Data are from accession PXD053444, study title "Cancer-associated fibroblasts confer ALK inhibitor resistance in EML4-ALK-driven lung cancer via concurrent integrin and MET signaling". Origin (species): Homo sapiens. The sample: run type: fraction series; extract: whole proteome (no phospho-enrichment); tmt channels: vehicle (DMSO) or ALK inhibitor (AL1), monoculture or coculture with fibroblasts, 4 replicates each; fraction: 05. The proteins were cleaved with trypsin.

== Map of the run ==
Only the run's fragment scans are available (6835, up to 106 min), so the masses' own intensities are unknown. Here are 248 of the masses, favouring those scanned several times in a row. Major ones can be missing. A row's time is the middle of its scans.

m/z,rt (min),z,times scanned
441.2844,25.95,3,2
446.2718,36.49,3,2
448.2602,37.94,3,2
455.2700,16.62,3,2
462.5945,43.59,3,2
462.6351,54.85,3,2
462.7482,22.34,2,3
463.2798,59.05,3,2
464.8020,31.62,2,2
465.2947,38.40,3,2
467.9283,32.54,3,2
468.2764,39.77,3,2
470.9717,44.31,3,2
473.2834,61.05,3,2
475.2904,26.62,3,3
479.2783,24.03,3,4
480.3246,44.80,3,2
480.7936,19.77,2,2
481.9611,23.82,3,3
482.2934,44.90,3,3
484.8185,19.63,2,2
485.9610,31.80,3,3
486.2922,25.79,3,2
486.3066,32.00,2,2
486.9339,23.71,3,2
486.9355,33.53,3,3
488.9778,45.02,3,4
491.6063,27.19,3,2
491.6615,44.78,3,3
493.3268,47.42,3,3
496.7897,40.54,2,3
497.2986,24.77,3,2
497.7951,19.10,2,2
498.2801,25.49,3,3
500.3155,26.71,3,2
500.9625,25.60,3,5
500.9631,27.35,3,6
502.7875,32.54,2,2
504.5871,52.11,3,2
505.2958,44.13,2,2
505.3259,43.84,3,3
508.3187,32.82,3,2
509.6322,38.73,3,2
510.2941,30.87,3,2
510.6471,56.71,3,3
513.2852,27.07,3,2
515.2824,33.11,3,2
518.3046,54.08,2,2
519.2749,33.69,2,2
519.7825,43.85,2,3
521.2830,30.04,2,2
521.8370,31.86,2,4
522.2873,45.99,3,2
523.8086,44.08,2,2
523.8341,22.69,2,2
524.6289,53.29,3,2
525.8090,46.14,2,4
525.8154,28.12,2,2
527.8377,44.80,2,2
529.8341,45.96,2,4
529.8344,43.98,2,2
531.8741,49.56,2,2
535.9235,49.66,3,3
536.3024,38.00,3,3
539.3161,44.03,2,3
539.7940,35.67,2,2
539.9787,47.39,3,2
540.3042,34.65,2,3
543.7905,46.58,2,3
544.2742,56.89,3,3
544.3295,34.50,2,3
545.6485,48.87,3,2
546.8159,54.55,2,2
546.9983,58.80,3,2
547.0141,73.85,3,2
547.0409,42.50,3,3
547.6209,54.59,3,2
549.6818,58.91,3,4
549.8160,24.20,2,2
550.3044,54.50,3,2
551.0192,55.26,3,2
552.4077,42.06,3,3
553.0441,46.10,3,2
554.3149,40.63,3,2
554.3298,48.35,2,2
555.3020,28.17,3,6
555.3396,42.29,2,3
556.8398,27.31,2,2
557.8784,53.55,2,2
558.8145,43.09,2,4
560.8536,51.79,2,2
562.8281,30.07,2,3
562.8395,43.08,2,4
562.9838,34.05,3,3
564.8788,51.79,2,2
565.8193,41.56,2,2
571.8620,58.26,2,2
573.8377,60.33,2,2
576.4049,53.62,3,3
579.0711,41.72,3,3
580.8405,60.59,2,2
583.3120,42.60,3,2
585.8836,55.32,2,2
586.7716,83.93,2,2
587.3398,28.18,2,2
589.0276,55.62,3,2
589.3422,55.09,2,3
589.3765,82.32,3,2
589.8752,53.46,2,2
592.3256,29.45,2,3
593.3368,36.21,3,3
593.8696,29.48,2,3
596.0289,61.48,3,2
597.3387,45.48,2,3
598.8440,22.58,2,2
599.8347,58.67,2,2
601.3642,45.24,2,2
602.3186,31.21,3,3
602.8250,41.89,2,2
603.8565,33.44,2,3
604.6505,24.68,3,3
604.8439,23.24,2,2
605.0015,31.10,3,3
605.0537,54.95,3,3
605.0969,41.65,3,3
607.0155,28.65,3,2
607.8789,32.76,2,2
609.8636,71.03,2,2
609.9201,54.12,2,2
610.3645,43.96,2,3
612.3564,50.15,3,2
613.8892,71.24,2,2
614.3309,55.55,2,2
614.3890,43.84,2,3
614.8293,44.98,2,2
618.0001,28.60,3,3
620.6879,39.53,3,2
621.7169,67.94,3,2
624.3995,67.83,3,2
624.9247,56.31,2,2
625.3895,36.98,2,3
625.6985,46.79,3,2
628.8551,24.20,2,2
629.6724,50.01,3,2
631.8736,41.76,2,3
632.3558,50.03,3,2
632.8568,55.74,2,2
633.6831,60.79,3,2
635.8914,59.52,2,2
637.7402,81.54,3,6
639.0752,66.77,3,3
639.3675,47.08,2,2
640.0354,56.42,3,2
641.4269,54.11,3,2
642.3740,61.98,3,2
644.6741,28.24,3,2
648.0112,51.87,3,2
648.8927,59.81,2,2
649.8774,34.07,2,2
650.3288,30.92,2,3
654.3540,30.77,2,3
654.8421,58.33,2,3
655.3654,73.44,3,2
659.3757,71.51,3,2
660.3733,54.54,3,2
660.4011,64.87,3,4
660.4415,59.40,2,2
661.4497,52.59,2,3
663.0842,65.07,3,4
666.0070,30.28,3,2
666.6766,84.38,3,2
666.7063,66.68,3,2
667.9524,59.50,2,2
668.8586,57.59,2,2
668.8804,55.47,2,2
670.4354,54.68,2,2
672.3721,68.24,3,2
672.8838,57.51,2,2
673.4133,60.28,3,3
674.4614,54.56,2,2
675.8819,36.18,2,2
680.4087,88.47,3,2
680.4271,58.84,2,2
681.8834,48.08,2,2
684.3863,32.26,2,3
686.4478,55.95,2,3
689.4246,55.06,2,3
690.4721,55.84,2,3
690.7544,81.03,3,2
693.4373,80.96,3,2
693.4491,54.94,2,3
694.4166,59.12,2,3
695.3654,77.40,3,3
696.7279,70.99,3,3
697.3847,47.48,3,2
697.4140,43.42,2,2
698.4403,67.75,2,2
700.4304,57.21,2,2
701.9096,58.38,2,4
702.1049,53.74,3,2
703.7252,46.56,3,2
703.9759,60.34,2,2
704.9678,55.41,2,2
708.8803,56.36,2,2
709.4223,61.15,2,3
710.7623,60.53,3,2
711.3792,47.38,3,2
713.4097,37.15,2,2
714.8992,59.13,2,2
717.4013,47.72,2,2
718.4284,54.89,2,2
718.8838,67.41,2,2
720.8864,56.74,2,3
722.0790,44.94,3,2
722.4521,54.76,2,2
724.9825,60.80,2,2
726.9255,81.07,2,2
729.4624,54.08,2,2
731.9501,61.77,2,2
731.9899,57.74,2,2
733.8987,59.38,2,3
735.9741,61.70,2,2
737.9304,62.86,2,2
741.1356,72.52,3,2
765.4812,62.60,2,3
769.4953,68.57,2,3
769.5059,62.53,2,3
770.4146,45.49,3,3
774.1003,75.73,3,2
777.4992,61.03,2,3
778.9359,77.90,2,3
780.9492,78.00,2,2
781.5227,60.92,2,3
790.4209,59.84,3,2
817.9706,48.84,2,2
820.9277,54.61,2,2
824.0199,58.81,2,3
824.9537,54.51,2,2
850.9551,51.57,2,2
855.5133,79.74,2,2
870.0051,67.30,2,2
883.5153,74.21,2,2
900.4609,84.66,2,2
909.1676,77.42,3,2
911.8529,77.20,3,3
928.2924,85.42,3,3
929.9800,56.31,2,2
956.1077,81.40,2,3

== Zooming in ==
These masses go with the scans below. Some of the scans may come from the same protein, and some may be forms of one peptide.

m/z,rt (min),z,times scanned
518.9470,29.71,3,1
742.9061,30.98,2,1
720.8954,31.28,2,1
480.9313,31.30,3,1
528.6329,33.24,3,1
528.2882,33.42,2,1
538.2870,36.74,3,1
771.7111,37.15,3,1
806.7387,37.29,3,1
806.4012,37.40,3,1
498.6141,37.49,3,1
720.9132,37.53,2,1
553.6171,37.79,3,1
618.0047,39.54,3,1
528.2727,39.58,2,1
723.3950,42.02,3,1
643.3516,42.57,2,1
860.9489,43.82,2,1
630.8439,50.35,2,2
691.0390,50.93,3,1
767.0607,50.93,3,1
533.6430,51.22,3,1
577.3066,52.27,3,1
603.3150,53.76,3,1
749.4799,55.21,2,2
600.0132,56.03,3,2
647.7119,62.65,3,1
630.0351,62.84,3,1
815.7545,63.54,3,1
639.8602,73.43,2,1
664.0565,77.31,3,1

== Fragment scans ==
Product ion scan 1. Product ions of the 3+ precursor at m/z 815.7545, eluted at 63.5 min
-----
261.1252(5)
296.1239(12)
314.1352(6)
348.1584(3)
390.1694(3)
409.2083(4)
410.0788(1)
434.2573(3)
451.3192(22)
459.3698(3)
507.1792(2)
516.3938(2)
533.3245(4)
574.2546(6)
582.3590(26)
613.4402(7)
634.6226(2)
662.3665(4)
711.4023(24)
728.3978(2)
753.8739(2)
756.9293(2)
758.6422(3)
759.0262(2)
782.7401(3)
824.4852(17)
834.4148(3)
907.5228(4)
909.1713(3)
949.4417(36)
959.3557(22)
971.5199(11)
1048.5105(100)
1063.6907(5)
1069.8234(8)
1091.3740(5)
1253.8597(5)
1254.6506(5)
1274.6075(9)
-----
Annotated peaks: 451.3192 y1; 582.3590 y2; 711.4023 y3; 824.4852 y4; 971.5199 y5; 434.2573 b1; 533.3245 b2; 662.3665 b3; 834.4148 b5; 949.4417 b6; 1048.5105 b7; 1274.6075 b9; 907.5228 y5-CH4SO; 261.1252 internal IM[+15.9949]; 296.1239 internal PES-H2O; 314.1352 internal PES; 348.1584 internal SIM[+15.9949]; 390.1694 internal M[+15.9949]LE; 574.2546 internal PESIM[+15.9949]
Likeliest peptide: [+304.2071]-EVEGDDVPESIM[+15.9949]LEMK[+304.2071], probability 99%
From: Heterogeneous nuclear ribonucleoprotein U-like protein 2 (HNRNPUL2, Q1KMD3)

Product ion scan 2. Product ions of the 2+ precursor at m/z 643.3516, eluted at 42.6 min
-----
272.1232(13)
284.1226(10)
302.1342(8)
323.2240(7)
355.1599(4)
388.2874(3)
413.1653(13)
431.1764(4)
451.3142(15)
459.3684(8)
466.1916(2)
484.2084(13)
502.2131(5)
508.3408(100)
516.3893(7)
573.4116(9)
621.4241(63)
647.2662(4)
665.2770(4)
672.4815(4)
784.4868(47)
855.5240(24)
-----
Annotated peaks: 451.3142 y1; 508.3408 y2; 621.4241 y3; 784.4868 y4; 855.5240 y5; 302.1342 b3; 431.1764 b4; 502.2131 b5; 665.2770 b6; 284.1226 b3-H2O; 413.1653 b4-H2O; 647.2662 b6-H2O; 272.1232 internal AEA
Likeliest peptide: ETAEAYLGK[+304.2071], probability 99%
From: Endoplasmic reticulum chaperone BiP (HSPA5, P11021)

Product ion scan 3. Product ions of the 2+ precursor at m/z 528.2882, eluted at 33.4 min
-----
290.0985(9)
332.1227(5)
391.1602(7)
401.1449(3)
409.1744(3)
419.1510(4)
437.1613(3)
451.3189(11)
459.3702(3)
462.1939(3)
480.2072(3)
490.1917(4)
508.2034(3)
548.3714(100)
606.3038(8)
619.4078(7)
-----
Annotated peaks: 451.3189 y1; 548.3714 y2; 619.4078 y3; 290.0985 b3; 437.1613 b4; 508.2034 b5; 419.1510 b4-H2O; 490.1917 b5-H2O; 480.2072 a5
Likeliest peptide: SDSFAPK[+304.2071], probability 95%
From: Thyroid hormone receptor-associated protein 3 (THRAP3, Q9Y2W1)

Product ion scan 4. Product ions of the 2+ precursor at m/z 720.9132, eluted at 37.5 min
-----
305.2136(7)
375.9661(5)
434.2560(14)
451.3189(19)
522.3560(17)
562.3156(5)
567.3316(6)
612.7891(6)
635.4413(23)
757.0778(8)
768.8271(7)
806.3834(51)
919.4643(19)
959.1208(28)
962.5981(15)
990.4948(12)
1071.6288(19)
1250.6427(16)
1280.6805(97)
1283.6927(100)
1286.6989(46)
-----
Annotated peaks: 451.3189 y1; 522.3560 y2; 635.4413 y3; 434.2560 b1; 562.3156 b2; 806.3834 b4; 919.4643 b5; 990.4948 b6; 305.2136 whole tag
Likeliest peptide: [+304.2071]-EQEDLAK[+304.2071], probability 99%
From: ADP-ribosylation factor GTPase-activating protein 3 (ARFGAP3, Q9NP61) (or a close relative)

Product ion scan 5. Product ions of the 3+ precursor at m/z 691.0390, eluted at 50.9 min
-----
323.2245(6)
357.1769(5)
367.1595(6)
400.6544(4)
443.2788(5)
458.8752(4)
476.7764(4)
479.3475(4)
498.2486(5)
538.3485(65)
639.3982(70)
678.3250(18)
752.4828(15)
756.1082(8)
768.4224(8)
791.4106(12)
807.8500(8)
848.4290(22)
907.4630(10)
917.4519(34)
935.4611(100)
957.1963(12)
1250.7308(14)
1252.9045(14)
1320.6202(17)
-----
Annotated peaks: 538.3485 y2; 639.3982 y3; 752.4828 y4; 678.3250 b3; 791.4106 b4; 848.4290 b5; 935.4611 b6; 917.4519 b6-H2O; 907.4630 a6
Likeliest peptide: [+304.2071]-EEDLGSPTGELTSK[+304.2071], probability 99%
From: Nonsense-mediated mRNA decay factor SMG8 (SMG8, Q8ND04)

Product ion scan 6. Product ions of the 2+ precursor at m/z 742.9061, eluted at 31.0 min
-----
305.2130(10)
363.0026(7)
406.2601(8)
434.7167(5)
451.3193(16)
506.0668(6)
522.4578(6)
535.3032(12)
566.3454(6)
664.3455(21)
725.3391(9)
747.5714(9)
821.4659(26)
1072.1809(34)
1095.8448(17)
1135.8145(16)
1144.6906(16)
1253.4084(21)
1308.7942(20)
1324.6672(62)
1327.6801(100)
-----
Annotated peaks: 451.3193 y1; 566.3454 y2; 821.4659 y5; 406.2601 b1; 535.3032 b2; 664.3455 b3; 305.2130 whole tag
Likeliest peptide: [+304.2071]-TEEPASDK[+304.2071], probability 99%
From: Mechanosensitive cation channel TMEM63A (TMEM63A, O94886)

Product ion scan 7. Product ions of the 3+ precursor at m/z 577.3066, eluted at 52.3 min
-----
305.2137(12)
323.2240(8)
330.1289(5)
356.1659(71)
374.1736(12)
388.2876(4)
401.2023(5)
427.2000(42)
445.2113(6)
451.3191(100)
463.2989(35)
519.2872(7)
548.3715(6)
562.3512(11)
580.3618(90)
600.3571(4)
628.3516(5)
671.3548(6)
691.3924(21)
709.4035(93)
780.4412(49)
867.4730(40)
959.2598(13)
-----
Annotated peaks: nothing assigned
Likeliest peptide: none found

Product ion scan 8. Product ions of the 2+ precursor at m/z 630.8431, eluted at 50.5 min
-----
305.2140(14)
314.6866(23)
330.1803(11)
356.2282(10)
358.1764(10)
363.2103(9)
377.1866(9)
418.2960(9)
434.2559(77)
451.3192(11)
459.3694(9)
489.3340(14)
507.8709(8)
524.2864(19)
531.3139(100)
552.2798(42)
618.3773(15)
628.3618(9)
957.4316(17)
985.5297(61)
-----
Annotated peaks: 434.2559 b1; 531.3139 b2; 628.3618 b3; 985.5297 b6; 358.1764 internal PPY; 552.2798 internal PPPPY; 305.2140 whole tag
Likeliest peptide: [+304.2071]-EPPPPYVSA, probability 95%
From: Lysosomal-associated transmembrane protein 4B (LAPTM4B, Q86VI4)

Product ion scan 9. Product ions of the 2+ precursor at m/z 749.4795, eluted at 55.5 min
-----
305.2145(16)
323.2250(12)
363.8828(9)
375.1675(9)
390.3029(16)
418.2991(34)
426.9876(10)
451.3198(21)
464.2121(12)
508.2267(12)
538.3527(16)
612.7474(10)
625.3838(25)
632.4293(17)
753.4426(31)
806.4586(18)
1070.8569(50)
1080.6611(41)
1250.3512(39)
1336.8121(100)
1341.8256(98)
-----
Annotated peaks: 451.3198 y1; 538.3527 y2; 625.3838 y3; 753.4426 y4; 1080.6611 y7; 418.2991 b1; 632.4293 b3; 390.3029 a1; 305.2145 whole tag
Likeliest peptide: [+304.2071]-ITLLQSSK[+304.2071], probability 99%
From: CBP80/20-dependent translation initiation factor (CTIF, O43310)

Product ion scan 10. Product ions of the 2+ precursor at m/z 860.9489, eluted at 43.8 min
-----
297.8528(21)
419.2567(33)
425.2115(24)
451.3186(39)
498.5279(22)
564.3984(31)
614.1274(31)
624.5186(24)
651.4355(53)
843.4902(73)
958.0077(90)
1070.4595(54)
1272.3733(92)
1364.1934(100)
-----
Annotated peaks: 451.3186 y1; 564.3984 y2; 651.4355 y3; 419.2567 b1; 1070.4595 b6
Likeliest peptide: [+304.2071]-NYEDEDSLK[+304.2071], probability 85%
From: DNA topoisomerase 2-alpha (TOP2A, P11388)

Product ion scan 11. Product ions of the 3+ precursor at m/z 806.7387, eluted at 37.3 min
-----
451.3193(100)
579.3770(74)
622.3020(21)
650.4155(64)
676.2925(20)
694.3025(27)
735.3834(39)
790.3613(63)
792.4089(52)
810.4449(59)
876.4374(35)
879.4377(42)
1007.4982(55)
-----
Annotated peaks: 451.3193 y1; 579.3770 y2; 650.4155 y3; 810.4449 y4; 622.3020 b3; 735.3834 b4; 792.4089 b5; 879.4377 b6; 1007.4982 b7
Likeliest peptide: [+304.2071]-DDSLGSQQTNEQC[+57.0215]AQK[+304.2071] isolated at M+1, probability 95%
From: Nuclear autoantigen Sp-100 (SP100, P23497)

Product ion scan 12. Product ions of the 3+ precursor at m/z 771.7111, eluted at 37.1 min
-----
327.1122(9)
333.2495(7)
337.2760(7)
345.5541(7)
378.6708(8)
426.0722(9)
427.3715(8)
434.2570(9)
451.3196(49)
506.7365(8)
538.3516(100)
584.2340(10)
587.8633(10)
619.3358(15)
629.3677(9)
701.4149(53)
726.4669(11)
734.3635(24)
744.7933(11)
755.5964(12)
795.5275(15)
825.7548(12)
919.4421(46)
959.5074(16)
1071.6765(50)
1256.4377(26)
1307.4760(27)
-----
Annotated peaks: 451.3196 y1; 538.3516 y2; 701.4149 y3; 434.2570 b1; 619.3358 b3; 734.3635 b4; 919.4421 b6
Likeliest peptide: [+304.2071]-ENADGQTETC[+57.0215]TTYSK[+304.2071], probability 99%
From: Phagosome assembly factor 1 (PHAF1, Q9BSU1)

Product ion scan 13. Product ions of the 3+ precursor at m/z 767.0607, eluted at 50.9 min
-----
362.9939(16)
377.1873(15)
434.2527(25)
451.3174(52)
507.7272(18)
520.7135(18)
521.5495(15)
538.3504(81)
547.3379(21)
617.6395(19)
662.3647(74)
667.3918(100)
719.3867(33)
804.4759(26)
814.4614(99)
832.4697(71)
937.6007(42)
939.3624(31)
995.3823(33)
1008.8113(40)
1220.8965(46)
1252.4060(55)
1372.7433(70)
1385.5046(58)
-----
Annotated peaks: 451.3174 y1; 538.3504 y2; 667.3918 y3; 814.4614 y4; 434.2527 b1; 547.3379 b2; 662.3647 b3; 719.3867 b4; 832.4697 b5; 804.4759 a5
Likeliest peptide: [+304.2071]-EIN[+0.9840]GIHDESNAFESK[+304.2071], probability 99%
From: LIM domain only protein 7 (LMO7, Q8WWI1)

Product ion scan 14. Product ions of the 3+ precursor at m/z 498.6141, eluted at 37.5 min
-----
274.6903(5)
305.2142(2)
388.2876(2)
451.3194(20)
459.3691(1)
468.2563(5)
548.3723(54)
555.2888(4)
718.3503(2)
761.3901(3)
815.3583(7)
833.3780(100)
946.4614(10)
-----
Annotated peaks: 451.3194 y1; 548.3723 y2; 274.6903 y2²⁺; 468.2563 b4; 555.2888 b5; 718.3503 b6; 833.3780 b7; 946.4614 b8; 305.2142 whole tag
Likeliest peptide: RPVDSYDIPK[+304.2071], probability 99%
From: LIM domain only protein 7 (LMO7, Q8WWI1)

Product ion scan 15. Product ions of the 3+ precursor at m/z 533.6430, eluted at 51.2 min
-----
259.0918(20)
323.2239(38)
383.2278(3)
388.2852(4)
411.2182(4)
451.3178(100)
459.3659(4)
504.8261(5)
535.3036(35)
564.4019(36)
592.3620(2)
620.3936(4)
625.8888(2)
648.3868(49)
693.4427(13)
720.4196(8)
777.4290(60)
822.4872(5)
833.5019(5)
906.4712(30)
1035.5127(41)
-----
Annotated peaks: 451.3178 y1; 564.4019 y2; 693.4427 y3; 822.4872 y4; 535.3036 b2; 648.3868 b3; 777.4290 b4; 906.4712 b5; 1035.5127 b6; 620.3936 a3; 259.0918 internal EE
Likeliest peptide: [+304.2071]-TEIEEELK[+304.2071], probability 99%
From: Bcl-2-like protein 13 (BCL2L13, Q9BXK5)

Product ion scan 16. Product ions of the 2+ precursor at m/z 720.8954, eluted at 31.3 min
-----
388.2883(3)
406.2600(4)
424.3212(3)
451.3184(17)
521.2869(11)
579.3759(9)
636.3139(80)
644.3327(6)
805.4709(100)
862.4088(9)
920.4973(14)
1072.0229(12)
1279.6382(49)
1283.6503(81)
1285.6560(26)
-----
Annotated peaks: 451.3184 y1; 579.3759 y2; 805.4709 y4; 920.4973 y5; 406.2600 b1; 521.2869 b2; 636.3139 b3; 862.4088 b5
Likeliest peptide: [+304.2071]-TDDPEQK[+304.2071], probability 98%
From: Aspartyl/asparaginyl beta-hydroxylase (ASPH, Q12797)

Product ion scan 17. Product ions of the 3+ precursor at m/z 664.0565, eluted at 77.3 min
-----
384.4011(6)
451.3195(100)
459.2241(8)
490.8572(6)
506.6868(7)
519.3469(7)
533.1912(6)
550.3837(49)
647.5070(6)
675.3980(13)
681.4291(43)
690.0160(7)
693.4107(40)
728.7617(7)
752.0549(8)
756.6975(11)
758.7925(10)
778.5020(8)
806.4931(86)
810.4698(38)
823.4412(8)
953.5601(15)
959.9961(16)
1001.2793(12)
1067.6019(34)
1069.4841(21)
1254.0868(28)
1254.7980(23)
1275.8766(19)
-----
Annotated peaks: 451.3195 y1; 550.3837 y2; 681.4291 y3; 810.4698 y4; 519.3469 b2; 693.4107 b4; 806.4931 b5; 953.5601 b6; 1067.6019 b7; 675.3980 b4-H2O; 778.5020 a5
Likeliest peptide: [+304.2071]-TLSSIFNIEMVK[+304.2071], probability 99%
From: ATP synthase mitochondrial F1 complex assembly factor 1 (ATPAF1, Q5TC12)

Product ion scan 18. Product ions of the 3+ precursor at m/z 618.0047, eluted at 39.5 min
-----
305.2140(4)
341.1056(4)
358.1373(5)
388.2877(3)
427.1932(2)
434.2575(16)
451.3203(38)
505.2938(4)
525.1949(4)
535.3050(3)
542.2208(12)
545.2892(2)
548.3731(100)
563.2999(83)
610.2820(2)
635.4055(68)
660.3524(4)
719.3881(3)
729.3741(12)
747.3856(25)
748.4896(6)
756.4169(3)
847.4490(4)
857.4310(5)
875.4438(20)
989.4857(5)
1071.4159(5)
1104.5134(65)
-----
Annotated peaks: 451.3203 y1; 548.3731 y2; 635.4055 y3; 748.4896 y4; 434.2575 b1; 563.2999 b2; 660.3524 b3; 747.3856 b4; 875.4438 b5; 989.4857 b6; 1104.5134 b7; 545.2892 b2-H2O; 729.3741 b4-H2O; 857.4310 b5-H2O; 535.3050 a2; 719.3881 a4; 847.4490 a5; 358.1373 internal QND; 427.1932 internal PSQN; 542.2208 internal PSQND; 305.2140 whole tag
Likeliest peptide: [+304.2071]-EEPSQNDISPK[+304.2071], probability 99%
From: Nucleolar RNA helicase 2 (DDX21, Q9NR30)

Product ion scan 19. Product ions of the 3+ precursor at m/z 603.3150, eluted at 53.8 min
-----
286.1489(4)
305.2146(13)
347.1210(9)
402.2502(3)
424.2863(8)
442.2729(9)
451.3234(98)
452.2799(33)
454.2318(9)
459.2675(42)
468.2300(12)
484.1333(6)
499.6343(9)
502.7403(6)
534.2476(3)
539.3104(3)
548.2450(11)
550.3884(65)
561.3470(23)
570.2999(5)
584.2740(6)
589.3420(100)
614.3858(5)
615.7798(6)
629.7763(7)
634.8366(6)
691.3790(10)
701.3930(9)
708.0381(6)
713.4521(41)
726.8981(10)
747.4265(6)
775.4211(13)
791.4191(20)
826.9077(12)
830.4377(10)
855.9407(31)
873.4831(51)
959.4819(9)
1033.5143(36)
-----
Annotated peaks: 451.3234 y1; 550.3884 y2; 713.4521 y3; 873.4831 y4; 1033.5143 y5; 452.2799 b1; 589.3420 b2; 775.4211 b3; 468.2300 b4²⁺; 548.2450 b5²⁺; 629.7763 b6²⁺; 424.2863 a1; 561.3470 a2; 747.4265 a3; 484.1333 internal C[+57.0215]C[+57.0215]Y; 305.2146 whole tag
Likeliest peptide: [+304.2071]-FHWC[+57.0215]C[+57.0215]YVK[+304.2071], probability 99%
From: Protein Wnt-7a (WNT7A, O00755) (or a close relative)

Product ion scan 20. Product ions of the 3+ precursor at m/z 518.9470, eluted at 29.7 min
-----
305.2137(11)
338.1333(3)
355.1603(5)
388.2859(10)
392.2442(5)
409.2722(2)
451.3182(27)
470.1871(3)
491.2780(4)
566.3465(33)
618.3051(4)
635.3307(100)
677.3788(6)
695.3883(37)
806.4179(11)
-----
Annotated peaks: 451.3182 y1; 566.3465 y2; 695.3883 y3; 392.2442 b1; 635.3307 b3; 677.3788 y3-H2O; 806.4179 y4-NH3; 618.3051 b3-NH3; 355.1603 internal PQE; 470.1871 internal DPQE; 305.2137 whole tag
Likeliest peptide: [+304.2071]-SQDPQEDK[+304.2071], probability 99%
From: Protein NOXP20 (FAM114A1, Q8IWE2)

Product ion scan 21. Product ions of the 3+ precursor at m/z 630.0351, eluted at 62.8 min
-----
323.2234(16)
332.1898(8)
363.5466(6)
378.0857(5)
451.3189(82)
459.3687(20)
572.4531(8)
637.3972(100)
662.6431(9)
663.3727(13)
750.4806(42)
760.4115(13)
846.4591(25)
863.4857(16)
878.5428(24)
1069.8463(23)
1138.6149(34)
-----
Annotated peaks: 451.3189 y1; 637.3972 y2; 750.4806 y3; 878.5428 y4; 663.3727 b3; 332.1898 b3²⁺; 863.4857 b5; 1138.6149 b7; 846.4591 b5-NH3
Likeliest peptide: [+304.2071]-RSDSLFQLWK[+304.2071], probability 99%
From: Pleckstrin homology-like domain family A member 2 (PHLDA2, Q53GA4)

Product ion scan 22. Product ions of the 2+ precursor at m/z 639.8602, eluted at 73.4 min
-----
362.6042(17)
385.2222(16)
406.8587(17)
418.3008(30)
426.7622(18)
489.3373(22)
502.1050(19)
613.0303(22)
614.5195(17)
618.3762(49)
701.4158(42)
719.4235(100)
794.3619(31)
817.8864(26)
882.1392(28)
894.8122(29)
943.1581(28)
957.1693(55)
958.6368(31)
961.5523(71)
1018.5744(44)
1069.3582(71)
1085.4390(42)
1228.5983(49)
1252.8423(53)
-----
Annotated peaks: 418.3008 b1; 489.3373 b2; 618.3762 b3; 719.4235 b4; 961.5523 b6; 1018.5744 b7; 701.4158 b4-H2O
Likeliest peptide: [+304.2071]-LAETLEGEL, probability 99%
From: Calcium channel flower homolog (CACFD1, Q9UGQ2)

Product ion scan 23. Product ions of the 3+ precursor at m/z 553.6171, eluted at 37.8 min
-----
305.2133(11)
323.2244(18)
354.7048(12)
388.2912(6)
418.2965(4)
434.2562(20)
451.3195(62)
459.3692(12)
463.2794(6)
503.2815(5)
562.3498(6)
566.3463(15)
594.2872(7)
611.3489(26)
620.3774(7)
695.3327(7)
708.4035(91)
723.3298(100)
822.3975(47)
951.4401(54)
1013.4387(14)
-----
Annotated peaks: 451.3195 y1; 611.3489 y2; 708.4035 y3; 354.7048 y3²⁺; 822.3975 b4; 951.4401 b5; 305.2133 whole tag
Likeliest peptide: [+304.2071]-DC[+57.0215]EIEPC[+57.0215]K[+304.2071], probability 98%
From: ATPase family AAA domain-containing protein 5 (ATAD5, Q96QE3)

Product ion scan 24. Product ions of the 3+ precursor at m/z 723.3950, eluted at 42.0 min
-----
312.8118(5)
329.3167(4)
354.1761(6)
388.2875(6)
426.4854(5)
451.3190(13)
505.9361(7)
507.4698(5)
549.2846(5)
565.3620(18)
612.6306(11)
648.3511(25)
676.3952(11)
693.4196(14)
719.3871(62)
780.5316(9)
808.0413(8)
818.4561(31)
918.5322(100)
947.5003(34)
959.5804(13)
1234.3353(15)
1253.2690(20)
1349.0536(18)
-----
Annotated peaks: 451.3190 y1; 565.3620 y2; 693.4196 y3; 918.5322 y5; 549.2846 b2; 648.3511 b3; 719.3871 b4; 818.4561 b5; 947.5003 b6; 676.3952 y3-NH3; 354.1761 internal PQQ
Likeliest peptide: [+304.2071]-DEVAVETTTPQQNK[+304.2071], probability 99%
From: CBP80/20-dependent translation initiation factor (CTIF, O43310)

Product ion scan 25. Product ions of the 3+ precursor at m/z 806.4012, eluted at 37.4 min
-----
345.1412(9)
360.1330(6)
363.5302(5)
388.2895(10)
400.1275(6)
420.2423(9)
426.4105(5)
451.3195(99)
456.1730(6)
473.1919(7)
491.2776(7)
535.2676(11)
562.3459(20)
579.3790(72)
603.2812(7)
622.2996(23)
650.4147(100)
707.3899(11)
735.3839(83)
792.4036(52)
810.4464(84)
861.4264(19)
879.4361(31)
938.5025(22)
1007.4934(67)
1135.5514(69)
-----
Annotated peaks: 451.3195 y1; 579.3790 y2; 650.4147 y3; 810.4464 y4; 938.5025 y5; 420.2423 b1; 535.2676 b2; 622.2996 b3; 735.3839 b4; 792.4036 b5; 879.4361 b6; 1007.4934 b7; 1135.5514 b8; 562.3459 y2-NH3; 861.4264 b6-H2O; 707.3899 a4; 345.1412 internal TNE; 360.1330 internal QC[+57.0215]A
Likeliest peptide: [+304.2071]-DDSLGSQQTNEQC[+57.0215]AQK[+304.2071], probability 99%
From: Nuclear autoantigen Sp-100 (SP100, P23497)

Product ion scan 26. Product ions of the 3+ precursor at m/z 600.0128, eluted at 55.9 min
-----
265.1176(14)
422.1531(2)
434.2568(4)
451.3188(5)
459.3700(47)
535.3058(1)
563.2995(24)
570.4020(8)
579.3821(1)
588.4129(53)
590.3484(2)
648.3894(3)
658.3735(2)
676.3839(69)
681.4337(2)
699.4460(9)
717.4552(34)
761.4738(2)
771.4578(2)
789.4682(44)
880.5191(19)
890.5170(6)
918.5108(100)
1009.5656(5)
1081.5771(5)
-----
Annotated peaks: 451.3188 y1; 880.5191 y5; 1009.5656 y6; 434.2568 b1; 789.4682 b4; 918.5108 b5; 771.4578 b4-H2O; 761.4738 a4; 890.5170 a5
Likeliest peptide: [+304.2071]-ELIEEFGQPK[+304.2071], probability 50%; [+304.2071]-ELEIEFGQPK[+304.2071], probability 40%
Two adjacent residues could be the other way round.
From: Erythroid differentiation-related factor 1 (EDRF1, Q3B7T1), if the peptide is right

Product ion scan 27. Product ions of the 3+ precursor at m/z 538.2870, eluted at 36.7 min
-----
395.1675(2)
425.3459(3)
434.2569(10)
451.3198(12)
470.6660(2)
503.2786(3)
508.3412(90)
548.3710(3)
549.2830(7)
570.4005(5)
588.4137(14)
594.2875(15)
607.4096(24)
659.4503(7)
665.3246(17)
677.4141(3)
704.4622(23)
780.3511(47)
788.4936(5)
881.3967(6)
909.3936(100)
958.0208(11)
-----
Annotated peaks: 451.3198 y1; 508.3412 y2; 607.4096 y3; 704.4622 y4; 434.2569 b1; 594.2875 b2; 665.3246 b3; 780.3511 b4; 909.3936 b5; 881.3967 a5
Likeliest peptide: [+304.2071]-EC[+57.0215]ADEPVGK[+304.2071], probability 99%
From: Golgi apparatus protein 1 (GLG1, Q92896)

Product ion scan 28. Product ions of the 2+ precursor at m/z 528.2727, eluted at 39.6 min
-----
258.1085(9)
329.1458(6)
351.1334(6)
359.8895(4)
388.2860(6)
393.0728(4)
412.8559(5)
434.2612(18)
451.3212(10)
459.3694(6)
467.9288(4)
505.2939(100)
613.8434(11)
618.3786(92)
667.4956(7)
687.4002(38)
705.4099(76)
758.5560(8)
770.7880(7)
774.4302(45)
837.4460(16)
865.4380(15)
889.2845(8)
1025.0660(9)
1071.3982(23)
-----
Annotated peaks: 351.1334 y3; 434.2612 b1; 505.2939 b2; 618.3786 b3; 705.4099 b4; 865.4380 b5; 687.4002 b4-H2O; 837.4460 a5
Likeliest peptide: [+304.2071]-EALSC[+57.0215]TA, probability 95%
From: Inactive hydroxysteroid dehydrogenase-like protein 1 (HSDL1, Q3SXM5)

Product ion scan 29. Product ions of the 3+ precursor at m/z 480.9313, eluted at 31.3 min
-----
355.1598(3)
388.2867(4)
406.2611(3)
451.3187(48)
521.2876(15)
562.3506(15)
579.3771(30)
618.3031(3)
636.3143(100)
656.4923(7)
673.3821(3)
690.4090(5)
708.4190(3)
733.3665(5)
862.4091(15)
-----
The same neutral mass as scan 16, at another charge and at about the same time. Recurring here: that scan's b1, b2, b3, b5, y1 and y2.
Annotated peaks: 451.3187 y1; 579.3771 y2; 708.4190 y3; 406.2611 b1; 521.2876 b2; 636.3143 b3; 733.3665 b4; 862.4091 b5; 562.3506 y2-NH3; 690.4090 y3-H2O; 618.3031 b3-H2O; 355.1598 internal PEQ
Likeliest peptide: [+304.2071]-TDDPEQK[+304.2071], probability 99%
From: Aspartyl/asparaginyl beta-hydroxylase (ASPH, Q12797)

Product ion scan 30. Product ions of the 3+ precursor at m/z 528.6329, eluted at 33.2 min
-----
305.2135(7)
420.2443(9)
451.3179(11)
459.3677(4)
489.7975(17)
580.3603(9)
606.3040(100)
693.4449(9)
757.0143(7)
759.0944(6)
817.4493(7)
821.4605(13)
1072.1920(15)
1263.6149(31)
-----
Annotated peaks: 451.3179 y1; 580.3603 y2; 693.4449 y3; 489.7975 y5²⁺; 420.2443 b1; 606.3040 b3; 305.2135 whole tag
Likeliest peptide: [+304.2071]-DADERIEK[+304.2071], probability 98%
From: Dynactin subunit 1 (DCTN1, Q14203)

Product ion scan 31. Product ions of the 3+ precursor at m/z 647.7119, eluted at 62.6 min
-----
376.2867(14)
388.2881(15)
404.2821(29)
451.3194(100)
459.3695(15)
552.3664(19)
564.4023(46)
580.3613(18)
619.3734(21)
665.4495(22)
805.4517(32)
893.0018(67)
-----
Annotated peaks: 451.3194 y1; 552.3664 y2; 665.4495 y3; 404.2821 b1; 619.3734 b3; 805.4517 b4; 376.2867 a1
Likeliest peptide: [+304.2071]-VSQWWERLTK[+304.2071], probability 99%
From: Very-long-chain (3R)-3-hydroxyacyl-CoA dehydratase 3 (HACD3, Q9P035)

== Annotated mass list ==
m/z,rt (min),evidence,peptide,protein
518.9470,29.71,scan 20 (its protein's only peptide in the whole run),[+304.2071]-SQDPQEDK[+304.2071],FAM114A1 (rests on one peptide)
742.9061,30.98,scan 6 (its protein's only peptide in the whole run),[+304.2071]-TEEPASDK[+304.2071],TMEM63A (rests on one peptide)
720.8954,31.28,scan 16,[+304.2071]-TDDPEQK[+304.2071],ASPH
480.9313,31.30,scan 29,[+304.2071]-TDDPEQK[+304.2071],ASPH
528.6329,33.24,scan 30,[+304.2071]-DADERIEK[+304.2071],DCTN1
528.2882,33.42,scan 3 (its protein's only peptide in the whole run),SDSFAPK[+304.2071],THRAP3 (rests on one peptide)
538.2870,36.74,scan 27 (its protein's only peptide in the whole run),[+304.2071]-EC[+57.0215]ADEPVGK[+304.2071],GLG1 (rests on one peptide)
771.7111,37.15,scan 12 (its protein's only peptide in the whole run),[+304.2071]-ENADGQTETC[+57.0215]TTYSK[+304.2071],PHAF1 (rests on one peptide)
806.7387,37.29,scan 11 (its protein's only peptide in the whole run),[+304.2071]-DDSLGSQQTNEQC[+57.0215]AQK[+304.2071] isolated at M+1,SP100 (rests on one peptide)
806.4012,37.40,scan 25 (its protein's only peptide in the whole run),[+304.2071]-DDSLGSQQTNEQC[+57.0215]AQK[+304.2071],SP100 (rests on one peptide)
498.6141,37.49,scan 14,RPVDSYDIPK[+304.2071],LMO7
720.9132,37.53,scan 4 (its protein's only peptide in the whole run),[+304.2071]-EQEDLAK[+304.2071],ARFGAP3 (or a close relative) (rests on one peptide)
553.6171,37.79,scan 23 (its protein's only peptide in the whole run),[+304.2071]-DC[+57.0215]EIEPC[+57.0215]K[+304.2071],ATAD5 (rests on one peptide)
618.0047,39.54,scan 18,[+304.2071]-EEPSQNDISPK[+304.2071],DDX21
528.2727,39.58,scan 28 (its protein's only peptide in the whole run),[+304.2071]-EALSC[+57.0215]TA,HSDL1 (rests on one peptide)
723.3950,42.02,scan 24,[+304.2071]-DEVAVETTTPQQNK[+304.2071],CTIF
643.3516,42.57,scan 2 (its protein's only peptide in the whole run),ETAEAYLGK[+304.2071],HSPA5 (rests on one peptide)
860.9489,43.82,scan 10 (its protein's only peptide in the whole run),[+304.2071]-NYEDEDSLK[+304.2071],TOP2A (rests on one peptide)
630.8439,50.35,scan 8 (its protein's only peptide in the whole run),[+304.2071]-EPPPPYVSA,LAPTM4B (rests on one peptide)
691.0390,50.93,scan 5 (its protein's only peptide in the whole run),[+304.2071]-EEDLGSPTGELTSK[+304.2071],SMG8 (rests on one peptide)
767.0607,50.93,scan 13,[+304.2071]-EIN[+0.9840]GIHDESNAFESK[+304.2071],LMO7
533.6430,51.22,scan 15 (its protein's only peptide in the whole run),[+304.2071]-TEIEEELK[+304.2071],BCL2L13 (rests on one peptide)
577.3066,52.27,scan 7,unknown,-
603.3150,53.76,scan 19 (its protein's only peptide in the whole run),[+304.2071]-FHWC[+57.0215]C[+57.0215]YVK[+304.2071],WNT7A (or a close relative) (rests on one peptide)
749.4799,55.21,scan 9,[+304.2071]-ITLLQSSK[+304.2071],CTIF
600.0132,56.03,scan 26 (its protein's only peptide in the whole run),[+304.2071]-ELIEEFGQPK[+304.2071] (uncertain),"EDRF1, if the peptide is right (rests on one peptide)"
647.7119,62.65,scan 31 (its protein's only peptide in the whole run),[+304.2071]-VSQWWERLTK[+304.2071],HACD3 (rests on one peptide)
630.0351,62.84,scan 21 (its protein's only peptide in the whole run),[+304.2071]-RSDSLFQLWK[+304.2071],PHLDA2 (rests on one peptide)
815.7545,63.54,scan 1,[+304.2071]-EVEGDDVPESIM[+15.9949]LEMK[+304.2071],HNRNPUL2
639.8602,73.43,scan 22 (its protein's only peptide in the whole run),[+304.2071]-LAETLEGEL,CACFD1 (rests on one peptide)
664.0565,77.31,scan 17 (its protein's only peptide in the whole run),[+304.2071]-TLSSIFNIEMVK[+304.2071],ATPAF1 (rests on one peptide)

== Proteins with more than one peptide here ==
- Scans 9 and 24: 2 peptides of CBP80/20-dependent translation initiation factor (CTIF, O43310). These scans cover residues 340-347 and 358-371 of its 598 residues.
- Scans 13 and 14: 2 peptides of LIM domain only protein 7 (LMO7, Q8WWI1). These scans cover residues 1169-1183 and 1396-1405 of its 1683 residues.